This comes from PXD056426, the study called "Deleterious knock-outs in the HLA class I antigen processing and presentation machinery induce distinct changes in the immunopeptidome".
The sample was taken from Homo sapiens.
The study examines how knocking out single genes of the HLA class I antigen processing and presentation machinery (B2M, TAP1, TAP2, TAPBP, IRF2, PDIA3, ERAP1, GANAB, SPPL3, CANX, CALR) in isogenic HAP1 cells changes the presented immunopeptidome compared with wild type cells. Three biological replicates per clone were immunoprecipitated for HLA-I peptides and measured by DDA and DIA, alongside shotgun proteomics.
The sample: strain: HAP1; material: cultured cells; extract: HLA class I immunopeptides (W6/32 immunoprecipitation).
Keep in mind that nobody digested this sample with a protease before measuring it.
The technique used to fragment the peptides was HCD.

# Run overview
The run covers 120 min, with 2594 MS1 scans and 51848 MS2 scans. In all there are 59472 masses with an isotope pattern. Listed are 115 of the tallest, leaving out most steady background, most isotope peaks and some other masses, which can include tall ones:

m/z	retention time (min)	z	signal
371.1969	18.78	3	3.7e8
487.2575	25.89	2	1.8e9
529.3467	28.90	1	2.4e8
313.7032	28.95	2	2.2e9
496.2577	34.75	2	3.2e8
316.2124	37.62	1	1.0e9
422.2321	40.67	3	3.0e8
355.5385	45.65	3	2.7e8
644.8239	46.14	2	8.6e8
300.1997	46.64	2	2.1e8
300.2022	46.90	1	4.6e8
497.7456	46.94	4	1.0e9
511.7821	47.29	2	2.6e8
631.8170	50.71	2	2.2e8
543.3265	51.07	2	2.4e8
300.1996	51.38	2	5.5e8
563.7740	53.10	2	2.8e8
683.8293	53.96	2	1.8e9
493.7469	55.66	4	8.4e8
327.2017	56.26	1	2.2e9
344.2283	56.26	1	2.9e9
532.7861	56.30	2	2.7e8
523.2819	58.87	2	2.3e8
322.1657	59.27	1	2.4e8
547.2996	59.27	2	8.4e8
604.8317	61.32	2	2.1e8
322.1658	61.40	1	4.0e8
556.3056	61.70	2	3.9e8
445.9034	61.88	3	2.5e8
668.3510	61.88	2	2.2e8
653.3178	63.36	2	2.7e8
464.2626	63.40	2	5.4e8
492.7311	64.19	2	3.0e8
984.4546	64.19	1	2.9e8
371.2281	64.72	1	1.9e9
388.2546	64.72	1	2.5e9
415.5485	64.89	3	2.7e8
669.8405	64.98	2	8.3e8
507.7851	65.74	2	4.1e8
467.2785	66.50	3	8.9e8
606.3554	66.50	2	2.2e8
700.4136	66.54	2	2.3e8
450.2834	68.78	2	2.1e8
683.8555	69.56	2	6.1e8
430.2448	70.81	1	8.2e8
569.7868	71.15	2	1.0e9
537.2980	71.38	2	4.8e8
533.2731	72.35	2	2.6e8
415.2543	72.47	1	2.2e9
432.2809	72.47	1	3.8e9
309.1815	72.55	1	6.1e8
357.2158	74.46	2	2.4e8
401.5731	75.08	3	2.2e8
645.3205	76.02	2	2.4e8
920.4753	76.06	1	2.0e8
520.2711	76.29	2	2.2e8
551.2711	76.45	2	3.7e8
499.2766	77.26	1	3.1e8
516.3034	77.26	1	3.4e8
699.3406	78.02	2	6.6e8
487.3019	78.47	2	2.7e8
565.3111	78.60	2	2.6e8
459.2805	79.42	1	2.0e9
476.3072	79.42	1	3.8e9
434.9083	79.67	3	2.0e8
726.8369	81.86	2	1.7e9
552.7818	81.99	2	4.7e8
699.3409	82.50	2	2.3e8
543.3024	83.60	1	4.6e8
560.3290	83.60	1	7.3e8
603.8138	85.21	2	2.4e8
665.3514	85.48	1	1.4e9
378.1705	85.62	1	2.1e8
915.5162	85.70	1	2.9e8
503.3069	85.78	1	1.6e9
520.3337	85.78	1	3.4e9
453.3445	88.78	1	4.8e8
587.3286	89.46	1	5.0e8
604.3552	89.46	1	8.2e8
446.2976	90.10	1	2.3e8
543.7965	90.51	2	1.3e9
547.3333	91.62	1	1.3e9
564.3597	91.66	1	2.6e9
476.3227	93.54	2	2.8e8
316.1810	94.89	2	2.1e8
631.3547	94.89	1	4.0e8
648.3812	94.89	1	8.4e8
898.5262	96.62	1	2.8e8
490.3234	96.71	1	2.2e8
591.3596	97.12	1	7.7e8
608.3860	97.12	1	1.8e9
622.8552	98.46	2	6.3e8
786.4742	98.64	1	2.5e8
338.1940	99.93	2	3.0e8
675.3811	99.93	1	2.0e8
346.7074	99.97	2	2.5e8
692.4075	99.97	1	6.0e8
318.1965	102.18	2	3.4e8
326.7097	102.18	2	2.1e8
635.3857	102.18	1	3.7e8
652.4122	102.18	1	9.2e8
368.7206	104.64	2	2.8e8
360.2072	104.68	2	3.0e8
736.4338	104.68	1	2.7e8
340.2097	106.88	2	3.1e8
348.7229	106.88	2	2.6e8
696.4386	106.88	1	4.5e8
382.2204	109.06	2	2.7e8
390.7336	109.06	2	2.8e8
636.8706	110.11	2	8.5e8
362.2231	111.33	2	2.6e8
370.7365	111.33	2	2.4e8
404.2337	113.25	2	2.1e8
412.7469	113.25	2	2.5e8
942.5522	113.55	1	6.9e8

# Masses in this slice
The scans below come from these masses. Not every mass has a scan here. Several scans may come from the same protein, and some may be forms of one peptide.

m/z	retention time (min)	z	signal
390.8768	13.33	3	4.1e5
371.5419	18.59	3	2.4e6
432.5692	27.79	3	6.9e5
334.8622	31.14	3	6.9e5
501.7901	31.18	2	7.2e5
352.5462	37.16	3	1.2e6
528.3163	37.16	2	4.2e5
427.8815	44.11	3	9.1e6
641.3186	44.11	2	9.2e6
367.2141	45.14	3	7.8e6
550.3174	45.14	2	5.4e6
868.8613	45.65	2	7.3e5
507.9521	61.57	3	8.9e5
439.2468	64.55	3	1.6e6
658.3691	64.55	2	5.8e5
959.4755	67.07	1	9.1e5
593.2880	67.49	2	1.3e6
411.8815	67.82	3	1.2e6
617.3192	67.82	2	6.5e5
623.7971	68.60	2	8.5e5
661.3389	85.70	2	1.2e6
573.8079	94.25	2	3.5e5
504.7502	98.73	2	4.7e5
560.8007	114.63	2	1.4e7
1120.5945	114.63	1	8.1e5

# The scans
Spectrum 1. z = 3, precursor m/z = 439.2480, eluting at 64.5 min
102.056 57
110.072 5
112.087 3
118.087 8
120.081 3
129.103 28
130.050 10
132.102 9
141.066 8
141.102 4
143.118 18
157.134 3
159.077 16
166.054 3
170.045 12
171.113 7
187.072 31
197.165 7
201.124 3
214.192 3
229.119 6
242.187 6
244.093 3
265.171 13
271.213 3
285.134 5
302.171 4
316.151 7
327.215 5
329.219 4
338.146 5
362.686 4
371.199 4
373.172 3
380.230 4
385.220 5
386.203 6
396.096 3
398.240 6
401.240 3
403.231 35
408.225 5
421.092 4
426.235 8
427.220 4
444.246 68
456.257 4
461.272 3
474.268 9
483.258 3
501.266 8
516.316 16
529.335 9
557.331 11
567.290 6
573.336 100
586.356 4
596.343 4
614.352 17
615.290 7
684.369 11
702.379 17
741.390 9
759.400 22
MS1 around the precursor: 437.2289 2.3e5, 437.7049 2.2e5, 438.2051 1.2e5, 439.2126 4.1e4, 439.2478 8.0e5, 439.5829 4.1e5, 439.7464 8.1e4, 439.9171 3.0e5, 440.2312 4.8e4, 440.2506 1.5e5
Best candidate: KLSDIGEGIREV
How sure: confident
Close rivals: nothing close
Source protein: Lipoamide acyltransferase component of branched-chain alpha-keto acid dehydrogenase complex, mitochondrial (DBT, P11182)
Labelled peaks: 102.056 = imm(E), 112.087 = imm(R-NH3), 118.087 = y1, 143.118 = int IG-CO, 159.077 = int GE-CO, 171.113 = int IG, 187.072 = int GE, 201.124 = int LS, 214.192 = a2, 229.119 = y2-H2O, 242.187 = b2, 244.093 = int GEG, 316.151 = int LSD, 327.215 = int GIR, 329.219 = b3, 371.199 = y7-H2O(2+), 373.172 = int SDIG, 385.220 = y3-H2O, 386.203 = y3-NH3, 403.231 = y3, 426.235 = b4-H2O, 427.220 = b4-NH3, 444.246 = b4, 456.257 = int EGIR, 516.316 = y4, 529.335 = a5, 557.331 = b5, 573.336 = y5, 586.356 = a6, 596.343 = b6-H2O, 614.352 = b6, 684.369 = y6-H2O, 702.379 = y6, 741.390 = y7-H2O, 759.400 = y7

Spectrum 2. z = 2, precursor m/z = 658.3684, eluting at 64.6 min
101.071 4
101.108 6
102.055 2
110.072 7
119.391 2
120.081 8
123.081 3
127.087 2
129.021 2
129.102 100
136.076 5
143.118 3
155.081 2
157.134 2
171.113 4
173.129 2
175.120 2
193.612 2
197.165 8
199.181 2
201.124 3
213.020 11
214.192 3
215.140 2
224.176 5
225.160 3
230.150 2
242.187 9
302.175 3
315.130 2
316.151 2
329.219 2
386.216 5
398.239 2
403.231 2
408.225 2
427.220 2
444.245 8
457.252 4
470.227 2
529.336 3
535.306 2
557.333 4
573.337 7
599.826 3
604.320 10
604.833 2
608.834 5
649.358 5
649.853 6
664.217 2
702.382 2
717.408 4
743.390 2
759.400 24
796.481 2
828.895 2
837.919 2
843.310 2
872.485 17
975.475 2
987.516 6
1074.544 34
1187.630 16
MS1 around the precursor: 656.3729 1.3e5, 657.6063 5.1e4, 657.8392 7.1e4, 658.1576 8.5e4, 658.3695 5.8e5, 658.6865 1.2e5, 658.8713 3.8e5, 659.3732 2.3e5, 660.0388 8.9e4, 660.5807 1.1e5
Same neutral mass as scan 1, at another charge and at about the same time. Shared peaks include that scan's b2, b3, b4, b5, y3, y5, y6 and y7.
Best candidate: KLSDIGEGIREV
How sure: confident
Close rivals: nothing close
Source protein: Lipoamide acyltransferase component of branched-chain alpha-keto acid dehydrogenase complex, mitochondrial (DBT, P11182)
Labelled peaks: 101.108 = a1, 102.055 = imm(E), 143.118 = int IG-CO, 171.113 = int IG, 173.129 = int LS-CO, 201.124 = int LS, 214.192 = a2, 224.176 = b2-H2O, 225.160 = b2-NH3, 242.187 = b2, 316.151 = int LSD, 329.219 = b3, 403.231 = y3, 427.220 = b4-NH3, 444.245 = b4, 457.252 = b9(2+), 529.336 = a5, 535.306 = b10(2+), 557.333 = b5, 573.337 = y5, 599.826 = b11(2+), 649.358 = p-H2O(2+), 649.853 = p-NH3(2+), 702.382 = y6, 743.390 = b7, 759.400 = y7, 872.485 = y8, 987.516 = y9, 1074.544 = y10, 1187.630 = y11

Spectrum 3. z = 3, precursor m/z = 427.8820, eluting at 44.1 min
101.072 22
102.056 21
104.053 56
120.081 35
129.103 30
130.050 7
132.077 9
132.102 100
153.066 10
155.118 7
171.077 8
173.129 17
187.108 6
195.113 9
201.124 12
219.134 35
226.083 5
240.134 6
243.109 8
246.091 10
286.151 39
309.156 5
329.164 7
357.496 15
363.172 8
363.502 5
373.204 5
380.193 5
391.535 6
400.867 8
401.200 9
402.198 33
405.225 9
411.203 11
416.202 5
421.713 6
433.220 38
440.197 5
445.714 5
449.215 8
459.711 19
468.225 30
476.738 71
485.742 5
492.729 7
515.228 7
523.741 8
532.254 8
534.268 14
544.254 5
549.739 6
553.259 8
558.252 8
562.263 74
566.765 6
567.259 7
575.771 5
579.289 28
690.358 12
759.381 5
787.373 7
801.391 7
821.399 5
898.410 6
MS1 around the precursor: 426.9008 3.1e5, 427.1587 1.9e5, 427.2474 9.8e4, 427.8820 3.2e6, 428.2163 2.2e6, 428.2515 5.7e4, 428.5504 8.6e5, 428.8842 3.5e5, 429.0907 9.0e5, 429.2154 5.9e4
Best candidate: REFEKMNQSL
How sure: confident
Close rivals: nothing close
Source protein: DNA mismatch repair protein Msh6 (MSH6, P52701)
Labelled peaks: 101.072 = imm(Q), 102.056 = imm(E), 104.053 = imm(M), 120.081 = imm(F), 132.102 = y1, 201.124 = y2-H2O, 219.134 = y2, 243.109 = int NQ, 246.091 = int MN, 286.151 = b2, 402.198 = b6-H2O(2+), 405.225 = a3, 411.203 = b6(2+), 416.202 = y7-H2O(2+), 433.220 = b3, 459.711 = b7-NH3(2+), 468.225 = b7(2+), 523.741 = b8-NH3(2+), 532.254 = b8(2+), 534.268 = a4, 544.254 = b4-H2O, 562.263 = b4, 566.765 = b9-H2O(2+), 567.259 = b9-NH3(2+), 575.771 = b9(2+), 690.358 = b5, 821.399 = b6

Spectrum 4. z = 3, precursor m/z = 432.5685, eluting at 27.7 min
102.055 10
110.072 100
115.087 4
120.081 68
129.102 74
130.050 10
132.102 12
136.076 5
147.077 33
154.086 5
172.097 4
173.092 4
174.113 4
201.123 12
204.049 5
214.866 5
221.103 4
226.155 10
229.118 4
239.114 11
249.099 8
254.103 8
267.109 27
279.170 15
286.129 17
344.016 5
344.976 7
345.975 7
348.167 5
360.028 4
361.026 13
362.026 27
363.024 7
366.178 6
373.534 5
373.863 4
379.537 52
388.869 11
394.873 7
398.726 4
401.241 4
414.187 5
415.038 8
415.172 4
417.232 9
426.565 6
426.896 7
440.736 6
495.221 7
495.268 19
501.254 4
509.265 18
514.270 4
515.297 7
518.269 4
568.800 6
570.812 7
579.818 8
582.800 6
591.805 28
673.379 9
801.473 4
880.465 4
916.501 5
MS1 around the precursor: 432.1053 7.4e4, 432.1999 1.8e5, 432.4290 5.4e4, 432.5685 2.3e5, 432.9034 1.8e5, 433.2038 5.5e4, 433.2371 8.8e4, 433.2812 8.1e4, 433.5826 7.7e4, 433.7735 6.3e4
Best candidate: HEVEKTRHFL
How sure: confident
Close rivals: nothing close
Source protein: Kinesin-like protein KIF1B (KIF1B, O60333)
Labelled peaks: 102.055 = imm(E), 110.072 = imm(H), 120.081 = imm(F), 132.102 = y1, 201.123 = int EV-CO, 229.118 = int EV, 239.114 = a2, 249.099 = b2-H2O, 267.109 = b2, 279.170 = y2, 348.167 = b3-H2O, 366.178 = b3, 401.241 = y6(2+), 426.565 = p-H2O(3+), 426.896 = p-NH3(3+), 440.736 = b7(2+), 495.221 = b4, 509.265 = b8(2+), 515.297 = y8(2+), 570.812 = y9-H2O(2+), 579.818 = y9(2+), 582.800 = b9(2+), 673.379 = y5, 801.473 = y6, 880.465 = b7

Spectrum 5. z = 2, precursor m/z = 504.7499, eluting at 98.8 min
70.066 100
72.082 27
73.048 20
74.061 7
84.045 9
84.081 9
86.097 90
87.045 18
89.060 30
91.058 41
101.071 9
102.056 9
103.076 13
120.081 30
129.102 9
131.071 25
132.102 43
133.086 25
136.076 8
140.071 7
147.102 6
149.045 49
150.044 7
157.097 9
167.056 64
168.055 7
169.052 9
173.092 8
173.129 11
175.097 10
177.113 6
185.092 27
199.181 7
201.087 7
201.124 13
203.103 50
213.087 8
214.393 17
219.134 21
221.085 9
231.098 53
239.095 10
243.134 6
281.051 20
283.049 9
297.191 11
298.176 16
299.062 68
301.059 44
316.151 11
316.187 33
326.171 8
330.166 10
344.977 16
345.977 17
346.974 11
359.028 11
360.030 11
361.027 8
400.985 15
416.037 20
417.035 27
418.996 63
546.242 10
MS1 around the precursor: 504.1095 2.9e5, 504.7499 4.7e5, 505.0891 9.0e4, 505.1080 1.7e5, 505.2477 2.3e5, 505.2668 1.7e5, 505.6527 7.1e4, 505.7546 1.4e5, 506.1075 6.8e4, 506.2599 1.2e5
Best candidate: TEVTDFPSL
How sure: confident
Close rivals: nothing close
Source protein: Centrosome-associated protein ALMS1 (ALMS1, Q8TCU4)
Labelled peaks: 70.066 = imm(P), 72.082 = imm(V), 74.061 = a1, 84.045 = imm(E-H2O), 86.097 = imm(L/I), 102.056 = imm(E), 120.081 = imm(F), 132.102 = y1, 201.124 = y2-H2O, 203.103 = a2, 213.087 = b2-H2O, 219.134 = y2, 231.098 = b2, 298.176 = y3-H2O, 316.151 = int VTD, 316.187 = y3, 330.166 = b3, 546.242 = b5

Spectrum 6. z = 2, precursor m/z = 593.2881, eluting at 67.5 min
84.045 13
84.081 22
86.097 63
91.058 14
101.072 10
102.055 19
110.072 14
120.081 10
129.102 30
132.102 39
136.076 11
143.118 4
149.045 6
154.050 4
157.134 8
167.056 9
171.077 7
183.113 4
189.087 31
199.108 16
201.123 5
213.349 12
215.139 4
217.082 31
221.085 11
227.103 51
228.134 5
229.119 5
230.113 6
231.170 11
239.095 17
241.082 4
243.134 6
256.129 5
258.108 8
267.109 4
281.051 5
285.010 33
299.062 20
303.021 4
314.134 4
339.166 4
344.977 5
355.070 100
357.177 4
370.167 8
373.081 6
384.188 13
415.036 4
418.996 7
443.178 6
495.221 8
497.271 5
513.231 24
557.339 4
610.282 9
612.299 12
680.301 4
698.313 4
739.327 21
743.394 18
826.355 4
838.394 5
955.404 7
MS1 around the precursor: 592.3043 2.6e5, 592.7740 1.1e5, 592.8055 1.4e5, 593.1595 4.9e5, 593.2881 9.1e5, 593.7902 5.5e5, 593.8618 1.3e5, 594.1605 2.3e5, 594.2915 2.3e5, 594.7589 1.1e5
Best candidate: SEPEPGTQEVL
How sure: confident
Close rivals: nothing close
Source protein: Pleckstrin homology domain-containing family M member 2 (PLEKHM2, Q8IWE5)
Labelled peaks: 84.045 = imm(E-H2O), 86.097 = imm(L/I), 101.072 = imm(Q), 102.055 = imm(E), 132.102 = y1, 189.087 = a2, 217.082 = b2, 231.170 = y2, 256.129 = int PGT, 314.134 = b3, 339.166 = int QEV-H2O, 357.177 = int QEV, 384.188 = int PGTQ, 443.178 = b4, 513.231 = int PGTQE, 610.282 = int PEPGTQ, 612.299 = int PGTQEV, 743.394 = y7, 826.355 = b8, 955.404 = b9

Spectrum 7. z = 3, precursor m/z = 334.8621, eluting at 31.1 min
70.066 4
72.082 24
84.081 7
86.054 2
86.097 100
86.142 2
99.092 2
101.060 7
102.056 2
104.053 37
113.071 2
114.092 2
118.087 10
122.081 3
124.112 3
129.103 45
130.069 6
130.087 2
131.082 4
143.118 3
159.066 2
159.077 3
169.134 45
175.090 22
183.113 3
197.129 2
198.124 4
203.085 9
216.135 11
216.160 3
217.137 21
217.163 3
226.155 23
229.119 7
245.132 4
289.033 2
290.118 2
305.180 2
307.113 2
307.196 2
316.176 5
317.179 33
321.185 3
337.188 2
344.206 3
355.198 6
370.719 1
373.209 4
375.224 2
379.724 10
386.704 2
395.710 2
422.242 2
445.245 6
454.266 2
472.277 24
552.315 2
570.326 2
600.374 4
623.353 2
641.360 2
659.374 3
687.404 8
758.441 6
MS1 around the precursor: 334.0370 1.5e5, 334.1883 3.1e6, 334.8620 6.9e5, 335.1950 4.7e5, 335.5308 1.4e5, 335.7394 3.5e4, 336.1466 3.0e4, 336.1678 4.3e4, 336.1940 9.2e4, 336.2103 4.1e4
Best candidate: LMASKPKEV
How sure: confident
Close rivals: nothing close
Source protein: RecQ-mediated genome instability protein 1 (RMI1, Q9H9A7)
Labelled peaks: 70.066 = imm(P), 72.082 = imm(V), 84.081 = imm(K-NH3), 86.097 = imm(L/I), 102.056 = imm(E), 104.053 = imm(M), 118.087 = y1, 131.082 = int AS-CO, 159.077 = int AS, 175.090 = int MA-CO, 198.124 = int SK-H2O, 203.085 = int MA, 216.135 = int SK, 217.137 = a2, 226.155 = int KP, 229.119 = y2-H2O, 245.132 = b2, 290.118 = int MAS, 337.188 = int PKE-H2O, 344.206 = y6(2+), 355.198 = int PKE, 370.719 = y7-H2O(2+), 375.224 = y3, 379.724 = y7(2+), 445.245 = y8(2+), 454.266 = y4-H2O, 472.277 = y4, 600.374 = y5, 687.404 = y6, 758.441 = y7

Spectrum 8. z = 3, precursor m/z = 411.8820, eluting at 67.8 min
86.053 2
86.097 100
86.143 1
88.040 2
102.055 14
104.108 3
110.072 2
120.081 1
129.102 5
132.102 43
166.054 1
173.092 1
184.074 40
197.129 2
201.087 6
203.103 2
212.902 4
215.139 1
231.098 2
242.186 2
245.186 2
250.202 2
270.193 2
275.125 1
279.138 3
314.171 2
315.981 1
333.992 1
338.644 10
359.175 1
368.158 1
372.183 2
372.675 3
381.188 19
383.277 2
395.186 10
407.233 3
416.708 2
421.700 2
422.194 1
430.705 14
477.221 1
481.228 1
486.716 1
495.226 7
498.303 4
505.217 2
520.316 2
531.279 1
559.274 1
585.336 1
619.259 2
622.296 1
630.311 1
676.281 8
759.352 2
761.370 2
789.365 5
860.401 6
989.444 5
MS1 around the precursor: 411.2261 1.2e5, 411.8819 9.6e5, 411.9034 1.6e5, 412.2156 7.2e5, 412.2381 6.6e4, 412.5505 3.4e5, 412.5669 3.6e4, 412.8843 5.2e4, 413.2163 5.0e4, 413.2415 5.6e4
Best candidate: TEHHNGIAELL
How sure: confident
Close rivals: nothing close
Source protein: Serine/threonine-protein phosphatase 2A 56 kDa regulatory subunit delta isoform (PPP2R5D, Q14738) (or a close relative)
Labelled peaks: 86.097 = imm(L/I), 102.055 = imm(E), 110.072 = imm(H), 132.102 = y1, 173.092 = int AE-CO, 201.087 = int AE, 203.103 = a2, 231.098 = b2, 245.186 = y2, 275.125 = int HH, 314.171 = int IAE, 338.644 = b6(2+), 368.158 = b3, 395.186 = b7(2+), 421.700 = b8-H2O(2+), 422.194 = b8-NH3(2+), 430.705 = b8(2+), 477.221 = a4, 486.716 = b9-NH3(2+), 495.226 = b9(2+), 505.217 = b4, 619.259 = b5, 676.281 = b6, 761.370 = a7, 789.365 = b7, 860.401 = b8, 989.444 = b9

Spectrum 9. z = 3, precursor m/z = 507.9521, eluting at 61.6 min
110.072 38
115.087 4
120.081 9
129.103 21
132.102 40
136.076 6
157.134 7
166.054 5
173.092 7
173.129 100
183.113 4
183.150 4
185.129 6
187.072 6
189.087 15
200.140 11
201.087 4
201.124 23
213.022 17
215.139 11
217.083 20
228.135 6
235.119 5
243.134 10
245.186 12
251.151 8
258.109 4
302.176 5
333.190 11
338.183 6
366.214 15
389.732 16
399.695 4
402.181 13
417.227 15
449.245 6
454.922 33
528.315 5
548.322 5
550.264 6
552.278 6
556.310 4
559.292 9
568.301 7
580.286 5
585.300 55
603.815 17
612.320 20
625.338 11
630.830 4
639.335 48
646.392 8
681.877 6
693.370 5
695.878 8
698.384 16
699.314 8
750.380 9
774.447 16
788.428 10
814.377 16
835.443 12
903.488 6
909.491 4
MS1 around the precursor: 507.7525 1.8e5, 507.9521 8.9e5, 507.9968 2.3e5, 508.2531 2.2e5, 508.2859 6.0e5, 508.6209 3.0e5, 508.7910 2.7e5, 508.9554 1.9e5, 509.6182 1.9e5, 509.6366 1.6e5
Best candidate: RELADLHGKDAALL
How sure: confident
Close rivals: nothing close
Source protein: 5-aminolevulinate synthase, non-specific, mitochondrial (ALAS1, P13196)
Labelled peaks: 110.072 = imm(H), 132.102 = y1, 245.186 = y2, 258.109 = int DAA, 559.292 = b10-H2O(2+), 568.301 = b10(2+), 585.300 = b5, 603.815 = b11(2+), 639.335 = b12(2+), 695.878 = b13(2+), 698.384 = b6, 835.443 = b7

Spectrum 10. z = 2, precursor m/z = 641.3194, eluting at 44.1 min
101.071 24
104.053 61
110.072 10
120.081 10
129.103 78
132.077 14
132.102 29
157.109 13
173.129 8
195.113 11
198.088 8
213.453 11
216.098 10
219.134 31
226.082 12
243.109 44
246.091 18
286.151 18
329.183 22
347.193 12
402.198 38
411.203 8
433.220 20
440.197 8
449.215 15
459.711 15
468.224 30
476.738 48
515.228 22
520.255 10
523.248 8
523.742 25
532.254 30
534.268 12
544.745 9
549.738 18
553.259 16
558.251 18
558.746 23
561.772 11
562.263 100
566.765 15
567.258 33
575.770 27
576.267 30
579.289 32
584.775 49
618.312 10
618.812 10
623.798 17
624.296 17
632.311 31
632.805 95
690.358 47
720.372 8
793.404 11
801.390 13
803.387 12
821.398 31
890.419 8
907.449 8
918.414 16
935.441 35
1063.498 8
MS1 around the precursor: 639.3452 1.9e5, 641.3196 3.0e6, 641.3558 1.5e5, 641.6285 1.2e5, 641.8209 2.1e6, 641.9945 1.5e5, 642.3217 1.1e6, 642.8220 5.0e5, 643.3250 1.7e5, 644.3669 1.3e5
The same neutral mass as scan 3, at another charge and at about the same time. Shared peaks include that scan's b5, b6, b6(2+), b7(2+), b8(2+), b9(2+), y1 and y2.
Best candidate: REFEKMNQSL
How sure: confident
Close rivals: nothing close
Source protein: DNA mismatch repair protein Msh6 (MSH6, P52701)
Labelled peaks: 101.071 = imm(Q), 104.053 = imm(M), 120.081 = imm(F), 132.102 = y1, 198.088 = int QS-H2O, 216.098 = int QS, 219.134 = y2, 243.109 = int NQ, 246.091 = int MN, 286.151 = b2, 329.183 = y3-H2O, 347.193 = y3, 402.198 = b6-H2O(2+), 411.203 = b6(2+), 433.220 = b3, 459.711 = b7-NH3(2+), 468.224 = b7(2+), 523.248 = b8-H2O(2+), 523.742 = b8-NH3(2+), 532.254 = b8(2+), 534.268 = a4, 562.263 = b4, 566.765 = b9-H2O(2+), 567.258 = b9-NH3(2+), 575.770 = b9(2+), 576.267 = b9(2+) isotope, 632.311 = p-H2O(2+), 632.805 = p-NH3(2+), 690.358 = b5, 720.372 = y6, 793.404 = a6, 803.387 = b6-H2O, 821.398 = b6, 907.449 = a7, 918.414 = b7-NH3, 935.441 = b7, 1063.498 = b8

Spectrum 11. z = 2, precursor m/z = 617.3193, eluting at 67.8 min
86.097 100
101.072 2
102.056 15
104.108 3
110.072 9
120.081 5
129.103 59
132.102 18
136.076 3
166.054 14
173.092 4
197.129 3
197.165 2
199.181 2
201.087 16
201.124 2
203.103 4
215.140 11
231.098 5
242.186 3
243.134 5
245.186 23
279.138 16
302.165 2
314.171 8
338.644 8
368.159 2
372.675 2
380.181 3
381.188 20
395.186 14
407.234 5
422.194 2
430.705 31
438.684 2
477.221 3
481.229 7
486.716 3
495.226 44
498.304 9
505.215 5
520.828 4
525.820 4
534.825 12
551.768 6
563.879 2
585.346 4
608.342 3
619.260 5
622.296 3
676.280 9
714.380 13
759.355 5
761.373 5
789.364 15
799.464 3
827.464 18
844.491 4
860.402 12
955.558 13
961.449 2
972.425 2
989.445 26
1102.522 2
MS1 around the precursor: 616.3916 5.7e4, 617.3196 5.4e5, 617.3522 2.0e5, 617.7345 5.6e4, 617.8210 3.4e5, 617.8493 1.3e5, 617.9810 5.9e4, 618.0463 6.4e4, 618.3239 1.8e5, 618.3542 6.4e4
Same neutral mass as scan 8, at another charge and at about the same time. The peaks in common include scan 8's b7, b7(2+), b8, b8(2+), b9, b9(2+), y1 and y2.
Best candidate: TEHHNGIAELL
How sure: confident
Close rivals: nothing close
Source protein: Serine/threonine-protein phosphatase 2A 56 kDa regulatory subunit delta isoform (PPP2R5D, Q14738) (or a close relative)
Labelled peaks: 86.097 = imm(L/I), 102.056 = imm(E), 110.072 = imm(H), 132.102 = y1, 173.092 = int AE-CO, 201.087 = int AE, 203.103 = a2, 215.140 = int EL-CO, 231.098 = b2, 243.134 = int EL, 245.186 = y2, 314.171 = int IAE, 338.644 = b6(2+), 368.159 = b3, 395.186 = b7(2+), 422.194 = b8-NH3(2+), 430.705 = b8(2+), 477.221 = a4, 486.716 = b9-NH3(2+), 495.226 = b9(2+), 505.215 = b4, 551.768 = b10(2+), 619.260 = b5, 676.280 = b6, 761.373 = a7, 789.364 = b7, 860.402 = b8, 961.449 = a9, 972.425 = b9-NH3, 989.445 = b9, 1102.522 = b10

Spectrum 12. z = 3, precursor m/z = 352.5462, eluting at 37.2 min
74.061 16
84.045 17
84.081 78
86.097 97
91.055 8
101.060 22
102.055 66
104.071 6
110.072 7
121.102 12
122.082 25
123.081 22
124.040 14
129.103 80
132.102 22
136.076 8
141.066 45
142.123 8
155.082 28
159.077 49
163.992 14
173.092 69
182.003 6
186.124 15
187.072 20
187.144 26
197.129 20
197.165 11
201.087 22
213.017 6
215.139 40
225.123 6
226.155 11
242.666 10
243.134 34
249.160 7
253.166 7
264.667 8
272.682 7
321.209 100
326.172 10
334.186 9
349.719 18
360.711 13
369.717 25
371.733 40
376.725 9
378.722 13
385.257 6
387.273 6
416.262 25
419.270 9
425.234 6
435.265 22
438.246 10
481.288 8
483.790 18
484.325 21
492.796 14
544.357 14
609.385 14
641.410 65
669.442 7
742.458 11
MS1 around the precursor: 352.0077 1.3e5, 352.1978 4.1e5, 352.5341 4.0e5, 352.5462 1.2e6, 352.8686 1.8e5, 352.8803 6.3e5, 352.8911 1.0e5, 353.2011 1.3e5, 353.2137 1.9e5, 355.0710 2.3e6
Best candidate: AEITPKGRAL
How sure: confident
Close rivals: nothing close
Source protein: Transcription and mRNA export factor ENY2 (ENY2, Q9NPA8)
Labelled peaks: 74.061 = imm(T), 84.045 = imm(E-H2O), 84.081 = imm(K-NH3), 86.097 = imm(L/I), 102.055 = imm(E), 132.102 = y1, 173.092 = a2, 201.087 = b2, 272.682 = y5(2+), 321.209 = y6(2+), 371.733 = y7(2+), 416.262 = y4, 419.270 = y8-H2O(2+), 483.790 = y9-H2O(2+), 492.796 = y9(2+), 544.357 = y5, 641.410 = y6, 742.458 = y7

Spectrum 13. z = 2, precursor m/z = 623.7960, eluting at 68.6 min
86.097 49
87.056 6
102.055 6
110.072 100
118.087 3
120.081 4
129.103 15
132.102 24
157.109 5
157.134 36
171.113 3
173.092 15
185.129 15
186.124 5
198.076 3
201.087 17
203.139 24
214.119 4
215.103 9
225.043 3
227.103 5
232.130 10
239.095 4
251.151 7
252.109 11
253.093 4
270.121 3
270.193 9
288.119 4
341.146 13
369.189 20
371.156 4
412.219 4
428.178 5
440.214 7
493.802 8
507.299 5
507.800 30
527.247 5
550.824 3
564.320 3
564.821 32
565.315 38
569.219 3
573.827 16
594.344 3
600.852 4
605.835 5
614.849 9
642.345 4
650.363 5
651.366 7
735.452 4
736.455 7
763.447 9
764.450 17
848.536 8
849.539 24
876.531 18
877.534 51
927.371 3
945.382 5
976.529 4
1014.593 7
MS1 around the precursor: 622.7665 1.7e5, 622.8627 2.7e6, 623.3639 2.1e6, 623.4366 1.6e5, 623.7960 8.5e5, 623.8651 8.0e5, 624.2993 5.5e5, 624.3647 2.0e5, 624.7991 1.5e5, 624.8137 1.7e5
Best candidate: AESTESPENVAL
How sure: confident
Close rivals: nothing close
Source protein: U3 small nucleolar RNA-associated protein 25 homolog (UTP25, Q68CQ4)
Labelled peaks: 86.097 = imm(L/I), 87.056 = imm(N), 102.055 = imm(E), 132.102 = y1, 173.092 = a2, 185.129 = y2-H2O, 201.087 = b2, 203.139 = y2, 288.119 = b3, 371.156 = b4-H2O, 642.345 = y6, 927.371 = b9-H2O, 945.382 = b9
Apparently also in the isolation window: RLPPEGILHNV, charge 2, m/z 622.86; its peaks: 118.087 = y1, 232.130 = y2, 270.193 = b2, 369.189 = y3, 650.363 = b6, 763.447 = b7, 876.531 = b8

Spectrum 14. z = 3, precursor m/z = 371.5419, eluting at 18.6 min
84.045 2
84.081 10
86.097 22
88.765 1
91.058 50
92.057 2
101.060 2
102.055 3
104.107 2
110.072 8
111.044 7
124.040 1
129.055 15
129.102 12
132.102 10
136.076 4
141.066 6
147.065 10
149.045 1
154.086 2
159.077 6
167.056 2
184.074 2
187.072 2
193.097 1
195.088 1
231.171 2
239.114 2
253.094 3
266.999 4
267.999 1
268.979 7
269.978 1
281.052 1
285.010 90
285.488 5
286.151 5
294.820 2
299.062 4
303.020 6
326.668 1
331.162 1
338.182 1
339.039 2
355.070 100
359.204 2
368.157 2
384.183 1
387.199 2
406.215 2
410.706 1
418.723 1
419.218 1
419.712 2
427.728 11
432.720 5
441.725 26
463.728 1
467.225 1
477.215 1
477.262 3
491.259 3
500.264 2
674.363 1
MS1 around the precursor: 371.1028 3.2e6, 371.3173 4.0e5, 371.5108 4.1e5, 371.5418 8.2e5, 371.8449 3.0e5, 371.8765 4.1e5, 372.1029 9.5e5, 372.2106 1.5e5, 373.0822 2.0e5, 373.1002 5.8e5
Best candidate: RETKETHVL
How sure: fairly confident
Close rivals: nothing close
Source protein: Cadherin EGF LAG seven-pass G-type receptor 1 (CELSR1, Q9NYQ6)
Labelled peaks: 84.045 = imm(E-H2O), 84.081 = imm(K-NH3), 86.097 = imm(L/I), 102.055 = imm(E), 110.072 = imm(H), 132.102 = y1, 231.171 = y2, 286.151 = b2, 359.204 = a3, 387.199 = b3, 432.720 = b7-H2O(2+), 441.725 = b7(2+), 491.259 = b8(2+)

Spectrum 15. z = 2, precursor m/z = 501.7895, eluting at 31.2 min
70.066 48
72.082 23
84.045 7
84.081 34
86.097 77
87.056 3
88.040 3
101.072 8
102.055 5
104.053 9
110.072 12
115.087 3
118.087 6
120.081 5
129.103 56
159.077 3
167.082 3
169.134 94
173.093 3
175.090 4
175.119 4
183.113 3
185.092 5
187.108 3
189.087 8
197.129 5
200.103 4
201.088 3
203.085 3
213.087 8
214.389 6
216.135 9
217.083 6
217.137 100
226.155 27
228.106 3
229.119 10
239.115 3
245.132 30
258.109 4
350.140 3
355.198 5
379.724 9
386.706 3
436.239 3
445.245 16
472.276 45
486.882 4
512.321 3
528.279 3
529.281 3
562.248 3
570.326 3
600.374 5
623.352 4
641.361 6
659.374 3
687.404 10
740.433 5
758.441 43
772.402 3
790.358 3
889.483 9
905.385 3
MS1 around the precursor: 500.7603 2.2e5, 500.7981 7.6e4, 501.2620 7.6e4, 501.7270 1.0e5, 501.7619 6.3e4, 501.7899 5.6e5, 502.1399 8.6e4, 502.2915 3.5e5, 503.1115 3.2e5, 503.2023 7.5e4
Same neutral mass as scan 7, at another charge and at about the same time. The peaks in common include that scan's b2, y1, y4, y5, y6, y7, y7(2+) and y8(2+).
Best candidate: LMASKPKEV
How sure: confident
Close rivals: nothing close
Source protein: RecQ-mediated genome instability protein 1 (RMI1, Q9H9A7)
Labelled peaks: 70.066 = imm(P), 72.082 = imm(V), 84.045 = imm(E-H2O), 84.081 = imm(K-NH3), 86.097 = imm(L/I), 102.055 = imm(E), 104.053 = imm(M), 118.087 = y1, 159.077 = int AS, 175.090 = int MA-CO, 203.085 = int MA, 216.135 = int SK, 217.137 = a2, 226.155 = int KP, 229.119 = y2-H2O, 245.132 = b2, 355.198 = int PKE, 379.724 = y7(2+), 436.239 = y8-H2O(2+), 445.245 = y8(2+), 472.276 = y4, 600.374 = y5, 687.404 = y6, 740.433 = y7-H2O, 758.441 = y7, 889.483 = y8

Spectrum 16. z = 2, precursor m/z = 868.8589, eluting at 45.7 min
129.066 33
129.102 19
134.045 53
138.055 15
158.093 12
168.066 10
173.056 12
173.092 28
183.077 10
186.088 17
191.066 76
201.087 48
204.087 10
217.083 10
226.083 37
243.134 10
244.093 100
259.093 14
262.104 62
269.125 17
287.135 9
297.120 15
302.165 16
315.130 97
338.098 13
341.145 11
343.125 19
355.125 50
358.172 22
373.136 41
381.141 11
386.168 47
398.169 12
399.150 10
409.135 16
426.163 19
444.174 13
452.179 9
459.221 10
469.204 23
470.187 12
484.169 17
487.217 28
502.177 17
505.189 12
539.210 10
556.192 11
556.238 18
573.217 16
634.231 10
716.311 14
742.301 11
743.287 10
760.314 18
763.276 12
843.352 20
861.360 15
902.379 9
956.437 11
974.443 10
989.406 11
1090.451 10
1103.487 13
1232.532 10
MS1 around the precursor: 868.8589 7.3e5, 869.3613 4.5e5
Best candidate: AENATSGETLEENEAGD
How sure: confident
Close rivals: nothing close
Source protein: Proliferation-associated protein 2G4 (PA2G4, Q9UQ80)
Labelled peaks: 129.066 = int AG, 134.045 = y1, 158.093 = int NA-CO, 173.056 = y2-H2O, 173.092 = a2, 183.077 = b2-H2O, 186.088 = int NA, 191.066 = y2, 201.087 = b2, 243.134 = int LE, 244.093 = y3-H2O, 259.093 = int EE, 262.104 = y3, 287.135 = a3, 297.120 = b3-H2O, 315.130 = b3, 358.172 = a4, 373.136 = y4-H2O, 386.168 = b4, 444.174 = int ENEA, 459.221 = a5, 469.204 = b5-H2O, 470.187 = b5-NH3, 487.217 = b5, 502.177 = int EENE, 505.189 = y5, 556.238 = b6-H2O, 634.231 = y6, 742.301 = b8-H2O, 743.287 = b8-NH3, 760.314 = b8, 763.276 = y7, 843.352 = b9-H2O, 861.360 = b9, 956.437 = b10-H2O, 974.443 = b10, 1103.487 = b11, 1232.532 = b12

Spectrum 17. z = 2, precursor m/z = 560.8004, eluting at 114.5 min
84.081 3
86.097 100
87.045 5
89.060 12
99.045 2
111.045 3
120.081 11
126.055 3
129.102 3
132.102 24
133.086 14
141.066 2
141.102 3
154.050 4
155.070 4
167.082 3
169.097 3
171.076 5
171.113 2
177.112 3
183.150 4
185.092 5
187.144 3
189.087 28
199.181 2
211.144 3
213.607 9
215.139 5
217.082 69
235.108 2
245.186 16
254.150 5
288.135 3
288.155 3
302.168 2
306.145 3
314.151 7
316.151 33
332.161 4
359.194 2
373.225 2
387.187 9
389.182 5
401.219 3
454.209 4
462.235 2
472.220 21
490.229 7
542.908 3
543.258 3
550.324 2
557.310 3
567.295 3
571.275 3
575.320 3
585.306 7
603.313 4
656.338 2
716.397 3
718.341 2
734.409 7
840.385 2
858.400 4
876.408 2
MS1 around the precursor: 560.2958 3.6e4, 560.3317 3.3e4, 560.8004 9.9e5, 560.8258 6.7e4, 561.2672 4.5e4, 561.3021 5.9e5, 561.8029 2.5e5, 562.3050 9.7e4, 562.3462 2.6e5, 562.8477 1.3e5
Best candidate: SEVAPSFGTLL
How sure: confident
Close rivals: nothing close
Source protein: Nucleoporin NUP188 (NUP188, Q5SRE5)
Labelled peaks: 86.097 = imm(L/I), 120.081 = imm(F), 132.102 = y1, 141.102 = int AP-CO, 167.082 = int PS-H2O, 169.097 = int AP, 171.113 = int VA, 185.092 = int PS, 187.144 = int TL-CO, 189.087 = a2, 215.139 = int TL, 217.082 = b2, 235.108 = int SF, 245.186 = y2, 288.135 = int FGT-H2O, 288.155 = a3, 306.145 = int FGT, 314.151 = int PSF-H2O, 316.151 = b3, 332.161 = int PSF, 359.194 = a4, 387.187 = b4, 389.182 = int PSFG, 490.229 = int PSFGT, 550.324 = y5, 571.275 = b6, 603.313 = int PSFGTL, 716.397 = y7-H2O, 718.341 = b7, 734.409 = y7, 858.400 = b9-H2O, 876.408 = b9

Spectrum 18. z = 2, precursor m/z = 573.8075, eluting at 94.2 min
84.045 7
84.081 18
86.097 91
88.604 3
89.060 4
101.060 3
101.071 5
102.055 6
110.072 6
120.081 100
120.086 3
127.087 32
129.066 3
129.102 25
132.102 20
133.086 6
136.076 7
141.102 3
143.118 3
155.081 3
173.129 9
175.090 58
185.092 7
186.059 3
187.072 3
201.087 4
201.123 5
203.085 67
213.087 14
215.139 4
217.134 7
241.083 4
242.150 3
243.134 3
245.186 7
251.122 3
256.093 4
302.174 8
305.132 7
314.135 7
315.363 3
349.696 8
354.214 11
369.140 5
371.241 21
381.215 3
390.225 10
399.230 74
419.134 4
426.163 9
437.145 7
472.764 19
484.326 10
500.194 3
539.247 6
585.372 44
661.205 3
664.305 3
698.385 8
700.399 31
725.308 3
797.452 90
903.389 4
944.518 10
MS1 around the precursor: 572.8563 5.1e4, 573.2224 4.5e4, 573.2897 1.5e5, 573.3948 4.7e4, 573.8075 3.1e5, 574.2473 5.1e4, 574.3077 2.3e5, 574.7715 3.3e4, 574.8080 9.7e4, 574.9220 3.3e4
Best candidate: AMFPDTIPRV
How sure: confident
Close rivals: nothing close
Source protein: Ephrin type-A receptor 6 (EPHA6, Q9UF33)
Labelled peaks: 86.097 = imm(L/I), 120.081 = imm(F), 175.090 = a2, 185.092 = int PD-CO, 203.085 = b2, 213.087 = int PD, 215.139 = int TI, 314.135 = int PDT, 354.214 = y3-NH3, 371.241 = y3, 390.225 = y7-H2O(2+), 399.230 = y7(2+), 472.764 = y8(2+), 484.326 = y4, 585.372 = y5, 700.399 = y6, 797.452 = y7, 944.518 = y8

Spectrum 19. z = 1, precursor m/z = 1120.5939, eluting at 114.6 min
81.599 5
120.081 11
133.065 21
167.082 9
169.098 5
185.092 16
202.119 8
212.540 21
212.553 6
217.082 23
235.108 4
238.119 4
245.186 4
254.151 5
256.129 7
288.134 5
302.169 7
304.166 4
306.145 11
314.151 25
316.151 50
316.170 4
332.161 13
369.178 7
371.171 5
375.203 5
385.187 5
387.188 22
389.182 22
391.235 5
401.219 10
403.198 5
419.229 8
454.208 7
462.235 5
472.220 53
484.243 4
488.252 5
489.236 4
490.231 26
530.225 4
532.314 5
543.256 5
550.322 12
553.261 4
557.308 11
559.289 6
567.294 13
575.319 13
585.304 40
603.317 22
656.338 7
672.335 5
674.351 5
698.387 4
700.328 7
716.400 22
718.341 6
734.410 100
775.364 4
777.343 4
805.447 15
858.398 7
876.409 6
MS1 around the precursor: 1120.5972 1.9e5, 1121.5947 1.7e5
The same neutral mass as scan 17, in a different charge state and at about the same time. Shared peaks include scan 17's b2, b3, b4, b7, b9, y2, y5 and y7.
Best candidate: SEVAPSFGTLL
How sure: confident
Close rivals: nothing close
Source protein: Nucleoporin NUP188 (NUP188, Q5SRE5)
Labelled peaks: 120.081 = imm(F), 217.082 = b2, 238.119 = int APS-H2O, 245.186 = y2, 256.129 = int APS, 288.134 = int FGT-H2O, 306.145 = int FGT, 314.151 = int PSF-H2O, 316.151 = b3, 332.161 = int PSF, 387.188 = b4, 389.182 = int PSFG, 403.198 = int APSF, 419.229 = int FGTL, 484.243 = b5, 490.231 = int PSFGT, 532.314 = y5-H2O, 550.322 = y5, 553.261 = b6-H2O, 603.317 = int PSFGTL, 700.328 = b7-H2O, 716.400 = y7-H2O, 718.341 = b7, 734.410 = y7, 775.364 = b8, 805.447 = y8, 858.398 = b9-H2O, 876.409 = b9

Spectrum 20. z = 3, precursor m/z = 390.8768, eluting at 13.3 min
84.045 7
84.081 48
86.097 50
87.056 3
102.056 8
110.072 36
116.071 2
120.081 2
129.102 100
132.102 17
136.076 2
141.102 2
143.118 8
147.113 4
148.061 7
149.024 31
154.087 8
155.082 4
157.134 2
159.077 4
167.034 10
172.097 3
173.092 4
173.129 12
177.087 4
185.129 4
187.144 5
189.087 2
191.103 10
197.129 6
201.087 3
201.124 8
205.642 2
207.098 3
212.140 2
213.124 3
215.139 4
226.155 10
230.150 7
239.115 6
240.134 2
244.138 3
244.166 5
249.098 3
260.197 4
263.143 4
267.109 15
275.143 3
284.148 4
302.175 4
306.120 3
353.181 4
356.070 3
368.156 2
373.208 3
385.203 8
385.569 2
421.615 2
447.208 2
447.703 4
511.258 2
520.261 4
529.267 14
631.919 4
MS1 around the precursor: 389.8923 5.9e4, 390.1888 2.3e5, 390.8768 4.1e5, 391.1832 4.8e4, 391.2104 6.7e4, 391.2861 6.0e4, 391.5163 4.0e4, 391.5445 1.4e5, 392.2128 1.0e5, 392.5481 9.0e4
Best candidate: HETKAENTKL
How sure: confident
Close rivals: nothing close
Source protein: EF-hand calcium-binding domain-containing protein 4B (CRACR2A, Q9BSW2)
Labelled peaks: 84.045 = imm(E-H2O), 84.081 = imm(K-NH3), 86.097 = imm(L/I), 87.056 = imm(N), 102.056 = imm(E), 110.072 = imm(H), 132.102 = y1, 239.115 = a2, 249.098 = b2-H2O, 260.197 = y2, 267.109 = b2, 275.143 = b5-H2O(2+), 284.148 = b5(2+), 302.175 = y8(3+), 368.156 = b3, 385.203 = p-NH3(3+), 447.208 = b8-H2O(2+), 447.703 = b8-NH3(2+), 511.258 = b9-H2O(2+), 520.261 = b9(2+)

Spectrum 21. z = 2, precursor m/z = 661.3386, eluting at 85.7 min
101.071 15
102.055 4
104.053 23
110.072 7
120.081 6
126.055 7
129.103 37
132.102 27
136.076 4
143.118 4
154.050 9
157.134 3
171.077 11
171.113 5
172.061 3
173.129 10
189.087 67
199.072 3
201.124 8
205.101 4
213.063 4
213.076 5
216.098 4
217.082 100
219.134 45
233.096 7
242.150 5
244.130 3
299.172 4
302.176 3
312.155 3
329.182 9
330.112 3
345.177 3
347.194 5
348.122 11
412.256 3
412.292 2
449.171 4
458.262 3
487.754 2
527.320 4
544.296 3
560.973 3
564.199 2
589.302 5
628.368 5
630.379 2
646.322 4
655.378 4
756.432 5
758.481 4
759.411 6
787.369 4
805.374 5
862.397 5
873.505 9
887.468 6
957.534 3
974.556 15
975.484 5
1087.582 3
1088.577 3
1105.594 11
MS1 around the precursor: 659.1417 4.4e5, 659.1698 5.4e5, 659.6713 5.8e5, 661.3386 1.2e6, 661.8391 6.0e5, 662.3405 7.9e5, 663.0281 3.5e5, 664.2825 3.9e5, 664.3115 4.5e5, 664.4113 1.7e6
Best candidate: SEMTDKLGLQSL
How sure: confident
Close rivals: nothing close
Source protein: ADP-ribosylation factor 4 (ARF4, P18085)
Labelled peaks: 101.071 = imm(Q), 102.055 = imm(E), 104.053 = imm(M), 132.102 = y1, 143.118 = int LG-CO, 171.113 = int LG, 189.087 = a2, 199.072 = b2-H2O, 201.124 = y2-H2O, 205.101 = int MT-CO, 216.098 = int QS, 217.082 = b2, 219.134 = y2, 233.096 = int MT, 242.150 = int LQ, 244.130 = int DK, 299.172 = int GLQ, 329.182 = y3-H2O, 330.112 = b3-H2O, 345.177 = int TDK, 347.194 = y3, 348.122 = b3, 412.256 = int LGLQ, 412.292 = int KLGL, 449.171 = b4, 458.262 = int TDKL, 544.296 = y10-H2O(2+), 564.199 = b5, 630.379 = y6, 758.481 = y7, 787.369 = b7-H2O, 805.374 = b7, 862.397 = b8, 873.505 = y8, 957.534 = y9-NH3, 974.556 = y9, 975.484 = b9, 1087.582 = y10-H2O, 1088.577 = y10-NH3, 1105.594 = y10

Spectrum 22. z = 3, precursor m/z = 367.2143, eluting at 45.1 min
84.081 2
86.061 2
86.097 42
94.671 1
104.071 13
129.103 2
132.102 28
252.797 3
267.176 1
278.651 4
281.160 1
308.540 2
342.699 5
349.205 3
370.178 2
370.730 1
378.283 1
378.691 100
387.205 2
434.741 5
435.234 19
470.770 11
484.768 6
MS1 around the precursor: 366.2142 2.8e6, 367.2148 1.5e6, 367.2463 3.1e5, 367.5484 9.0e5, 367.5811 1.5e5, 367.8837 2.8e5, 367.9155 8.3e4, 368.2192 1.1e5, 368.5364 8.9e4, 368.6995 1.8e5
Best candidate: AERRQDIVL
How sure: fairly confident
Close rivals: nothing close
Source protein: Kinesin-like protein KIF1B (KIF1B, O60333)
Labelled peaks: 86.097 = imm(L/I), 132.102 = y1, 370.178 = b6-NH3(2+), 378.691 = b6(2+), 435.234 = b7(2+), 484.768 = b8(2+)

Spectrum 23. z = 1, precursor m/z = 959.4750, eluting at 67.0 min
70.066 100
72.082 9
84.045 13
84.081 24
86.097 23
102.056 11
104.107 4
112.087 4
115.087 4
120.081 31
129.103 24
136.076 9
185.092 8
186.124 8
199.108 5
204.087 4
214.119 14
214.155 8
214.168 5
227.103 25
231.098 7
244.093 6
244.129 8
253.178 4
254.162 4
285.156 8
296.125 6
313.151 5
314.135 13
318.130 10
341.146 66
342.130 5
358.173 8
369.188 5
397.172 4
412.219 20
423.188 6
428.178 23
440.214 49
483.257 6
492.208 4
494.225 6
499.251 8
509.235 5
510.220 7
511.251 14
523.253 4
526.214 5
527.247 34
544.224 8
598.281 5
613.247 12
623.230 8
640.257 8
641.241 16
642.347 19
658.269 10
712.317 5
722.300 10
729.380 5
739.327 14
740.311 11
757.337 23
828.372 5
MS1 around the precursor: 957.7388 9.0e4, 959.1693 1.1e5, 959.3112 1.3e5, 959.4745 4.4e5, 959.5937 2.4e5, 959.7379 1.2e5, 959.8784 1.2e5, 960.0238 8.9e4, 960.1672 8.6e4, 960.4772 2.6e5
Best candidate: TESPENVAL
How sure: confident
Close rivals: nothing close
Source protein: U3 small nucleolar RNA-associated protein 25 homolog (UTP25, Q68CQ4)
Labelled peaks: 70.066 = imm(P), 72.082 = imm(V), 84.045 = imm(E-H2O), 86.097 = imm(L/I), 102.056 = imm(E), 231.098 = b2, 285.156 = int NVA, 296.125 = int ESP-H2O, 314.135 = int ESP, 318.130 = b3, 341.146 = int PEN, 397.172 = b4-H2O, 428.178 = int SPEN, 440.214 = int PENV, 511.251 = int PENVA, 526.214 = b5-H2O, 544.224 = b5, 640.257 = b6-H2O, 641.241 = b6-NH3, 642.347 = y6, 658.269 = b6, 729.380 = y7, 739.327 = b7-H2O, 740.311 = b7-NH3, 757.337 = b7, 828.372 = b8

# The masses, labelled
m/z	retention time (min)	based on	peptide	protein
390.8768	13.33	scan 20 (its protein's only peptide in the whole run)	HETKAENTKL	CRACR2A (rests on one peptide)
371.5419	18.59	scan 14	RETKETHVL	CELSR1
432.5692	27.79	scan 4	HEVEKTRHFL	KIF1B
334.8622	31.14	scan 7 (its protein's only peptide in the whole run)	LMASKPKEV	RMI1 (rests on one peptide)
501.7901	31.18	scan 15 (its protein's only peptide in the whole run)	LMASKPKEV	RMI1 (rests on one peptide)
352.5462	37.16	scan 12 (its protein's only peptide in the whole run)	AEITPKGRAL	ENY2 (rests on one peptide)
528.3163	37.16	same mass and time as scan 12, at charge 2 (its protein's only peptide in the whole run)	AEITPKGRAL	ENY2 (rests on one peptide)
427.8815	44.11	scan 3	REFEKMNQSL	MSH6
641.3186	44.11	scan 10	REFEKMNQSL	MSH6
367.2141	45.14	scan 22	AERRQDIVL	KIF1B
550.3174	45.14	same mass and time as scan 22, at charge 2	AERRQDIVL	KIF1B
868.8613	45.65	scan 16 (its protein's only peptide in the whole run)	AENATSGETLEENEAGD	PA2G4 (rests on one peptide)
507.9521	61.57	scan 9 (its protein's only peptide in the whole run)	RELADLHGKDAALL	ALAS1 (rests on one peptide)
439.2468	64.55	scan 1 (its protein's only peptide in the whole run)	KLSDIGEGIREV	DBT (rests on one peptide)
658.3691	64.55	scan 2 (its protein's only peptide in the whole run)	KLSDIGEGIREV	DBT (rests on one peptide)
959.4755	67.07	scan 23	TESPENVAL	UTP25
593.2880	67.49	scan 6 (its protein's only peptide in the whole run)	SEPEPGTQEVL	PLEKHM2 (rests on one peptide)
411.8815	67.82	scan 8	TEHHNGIAELL	PPP2R5D (or a close relative)
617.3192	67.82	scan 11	TEHHNGIAELL	PPP2R5D (or a close relative)
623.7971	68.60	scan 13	AESTESPENVAL	UTP25
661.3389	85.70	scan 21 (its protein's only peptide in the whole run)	SEMTDKLGLQSL	ARF4 (rests on one peptide)
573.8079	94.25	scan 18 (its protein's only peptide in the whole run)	AMFPDTIPRV	EPHA6 (rests on one peptide)
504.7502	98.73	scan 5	TEVTDFPSL	ALMS1
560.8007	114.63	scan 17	SEVAPSFGTLL	NUP188
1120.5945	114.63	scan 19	SEVAPSFGTLL	NUP188

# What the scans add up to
- Scans 4 and 22: 2 peptides of Kinesin-like protein KIF1B (KIF1B, O60333). These scans cover residues 563-571 and 1503-1512 of its 1816 residues.
- Scans 13 and 23: 2 peptides of U3 small nucleolar RNA-associated protein 25 homolog (UTP25, Q68CQ4). These scans cover residues 122-133 of its 756 residues.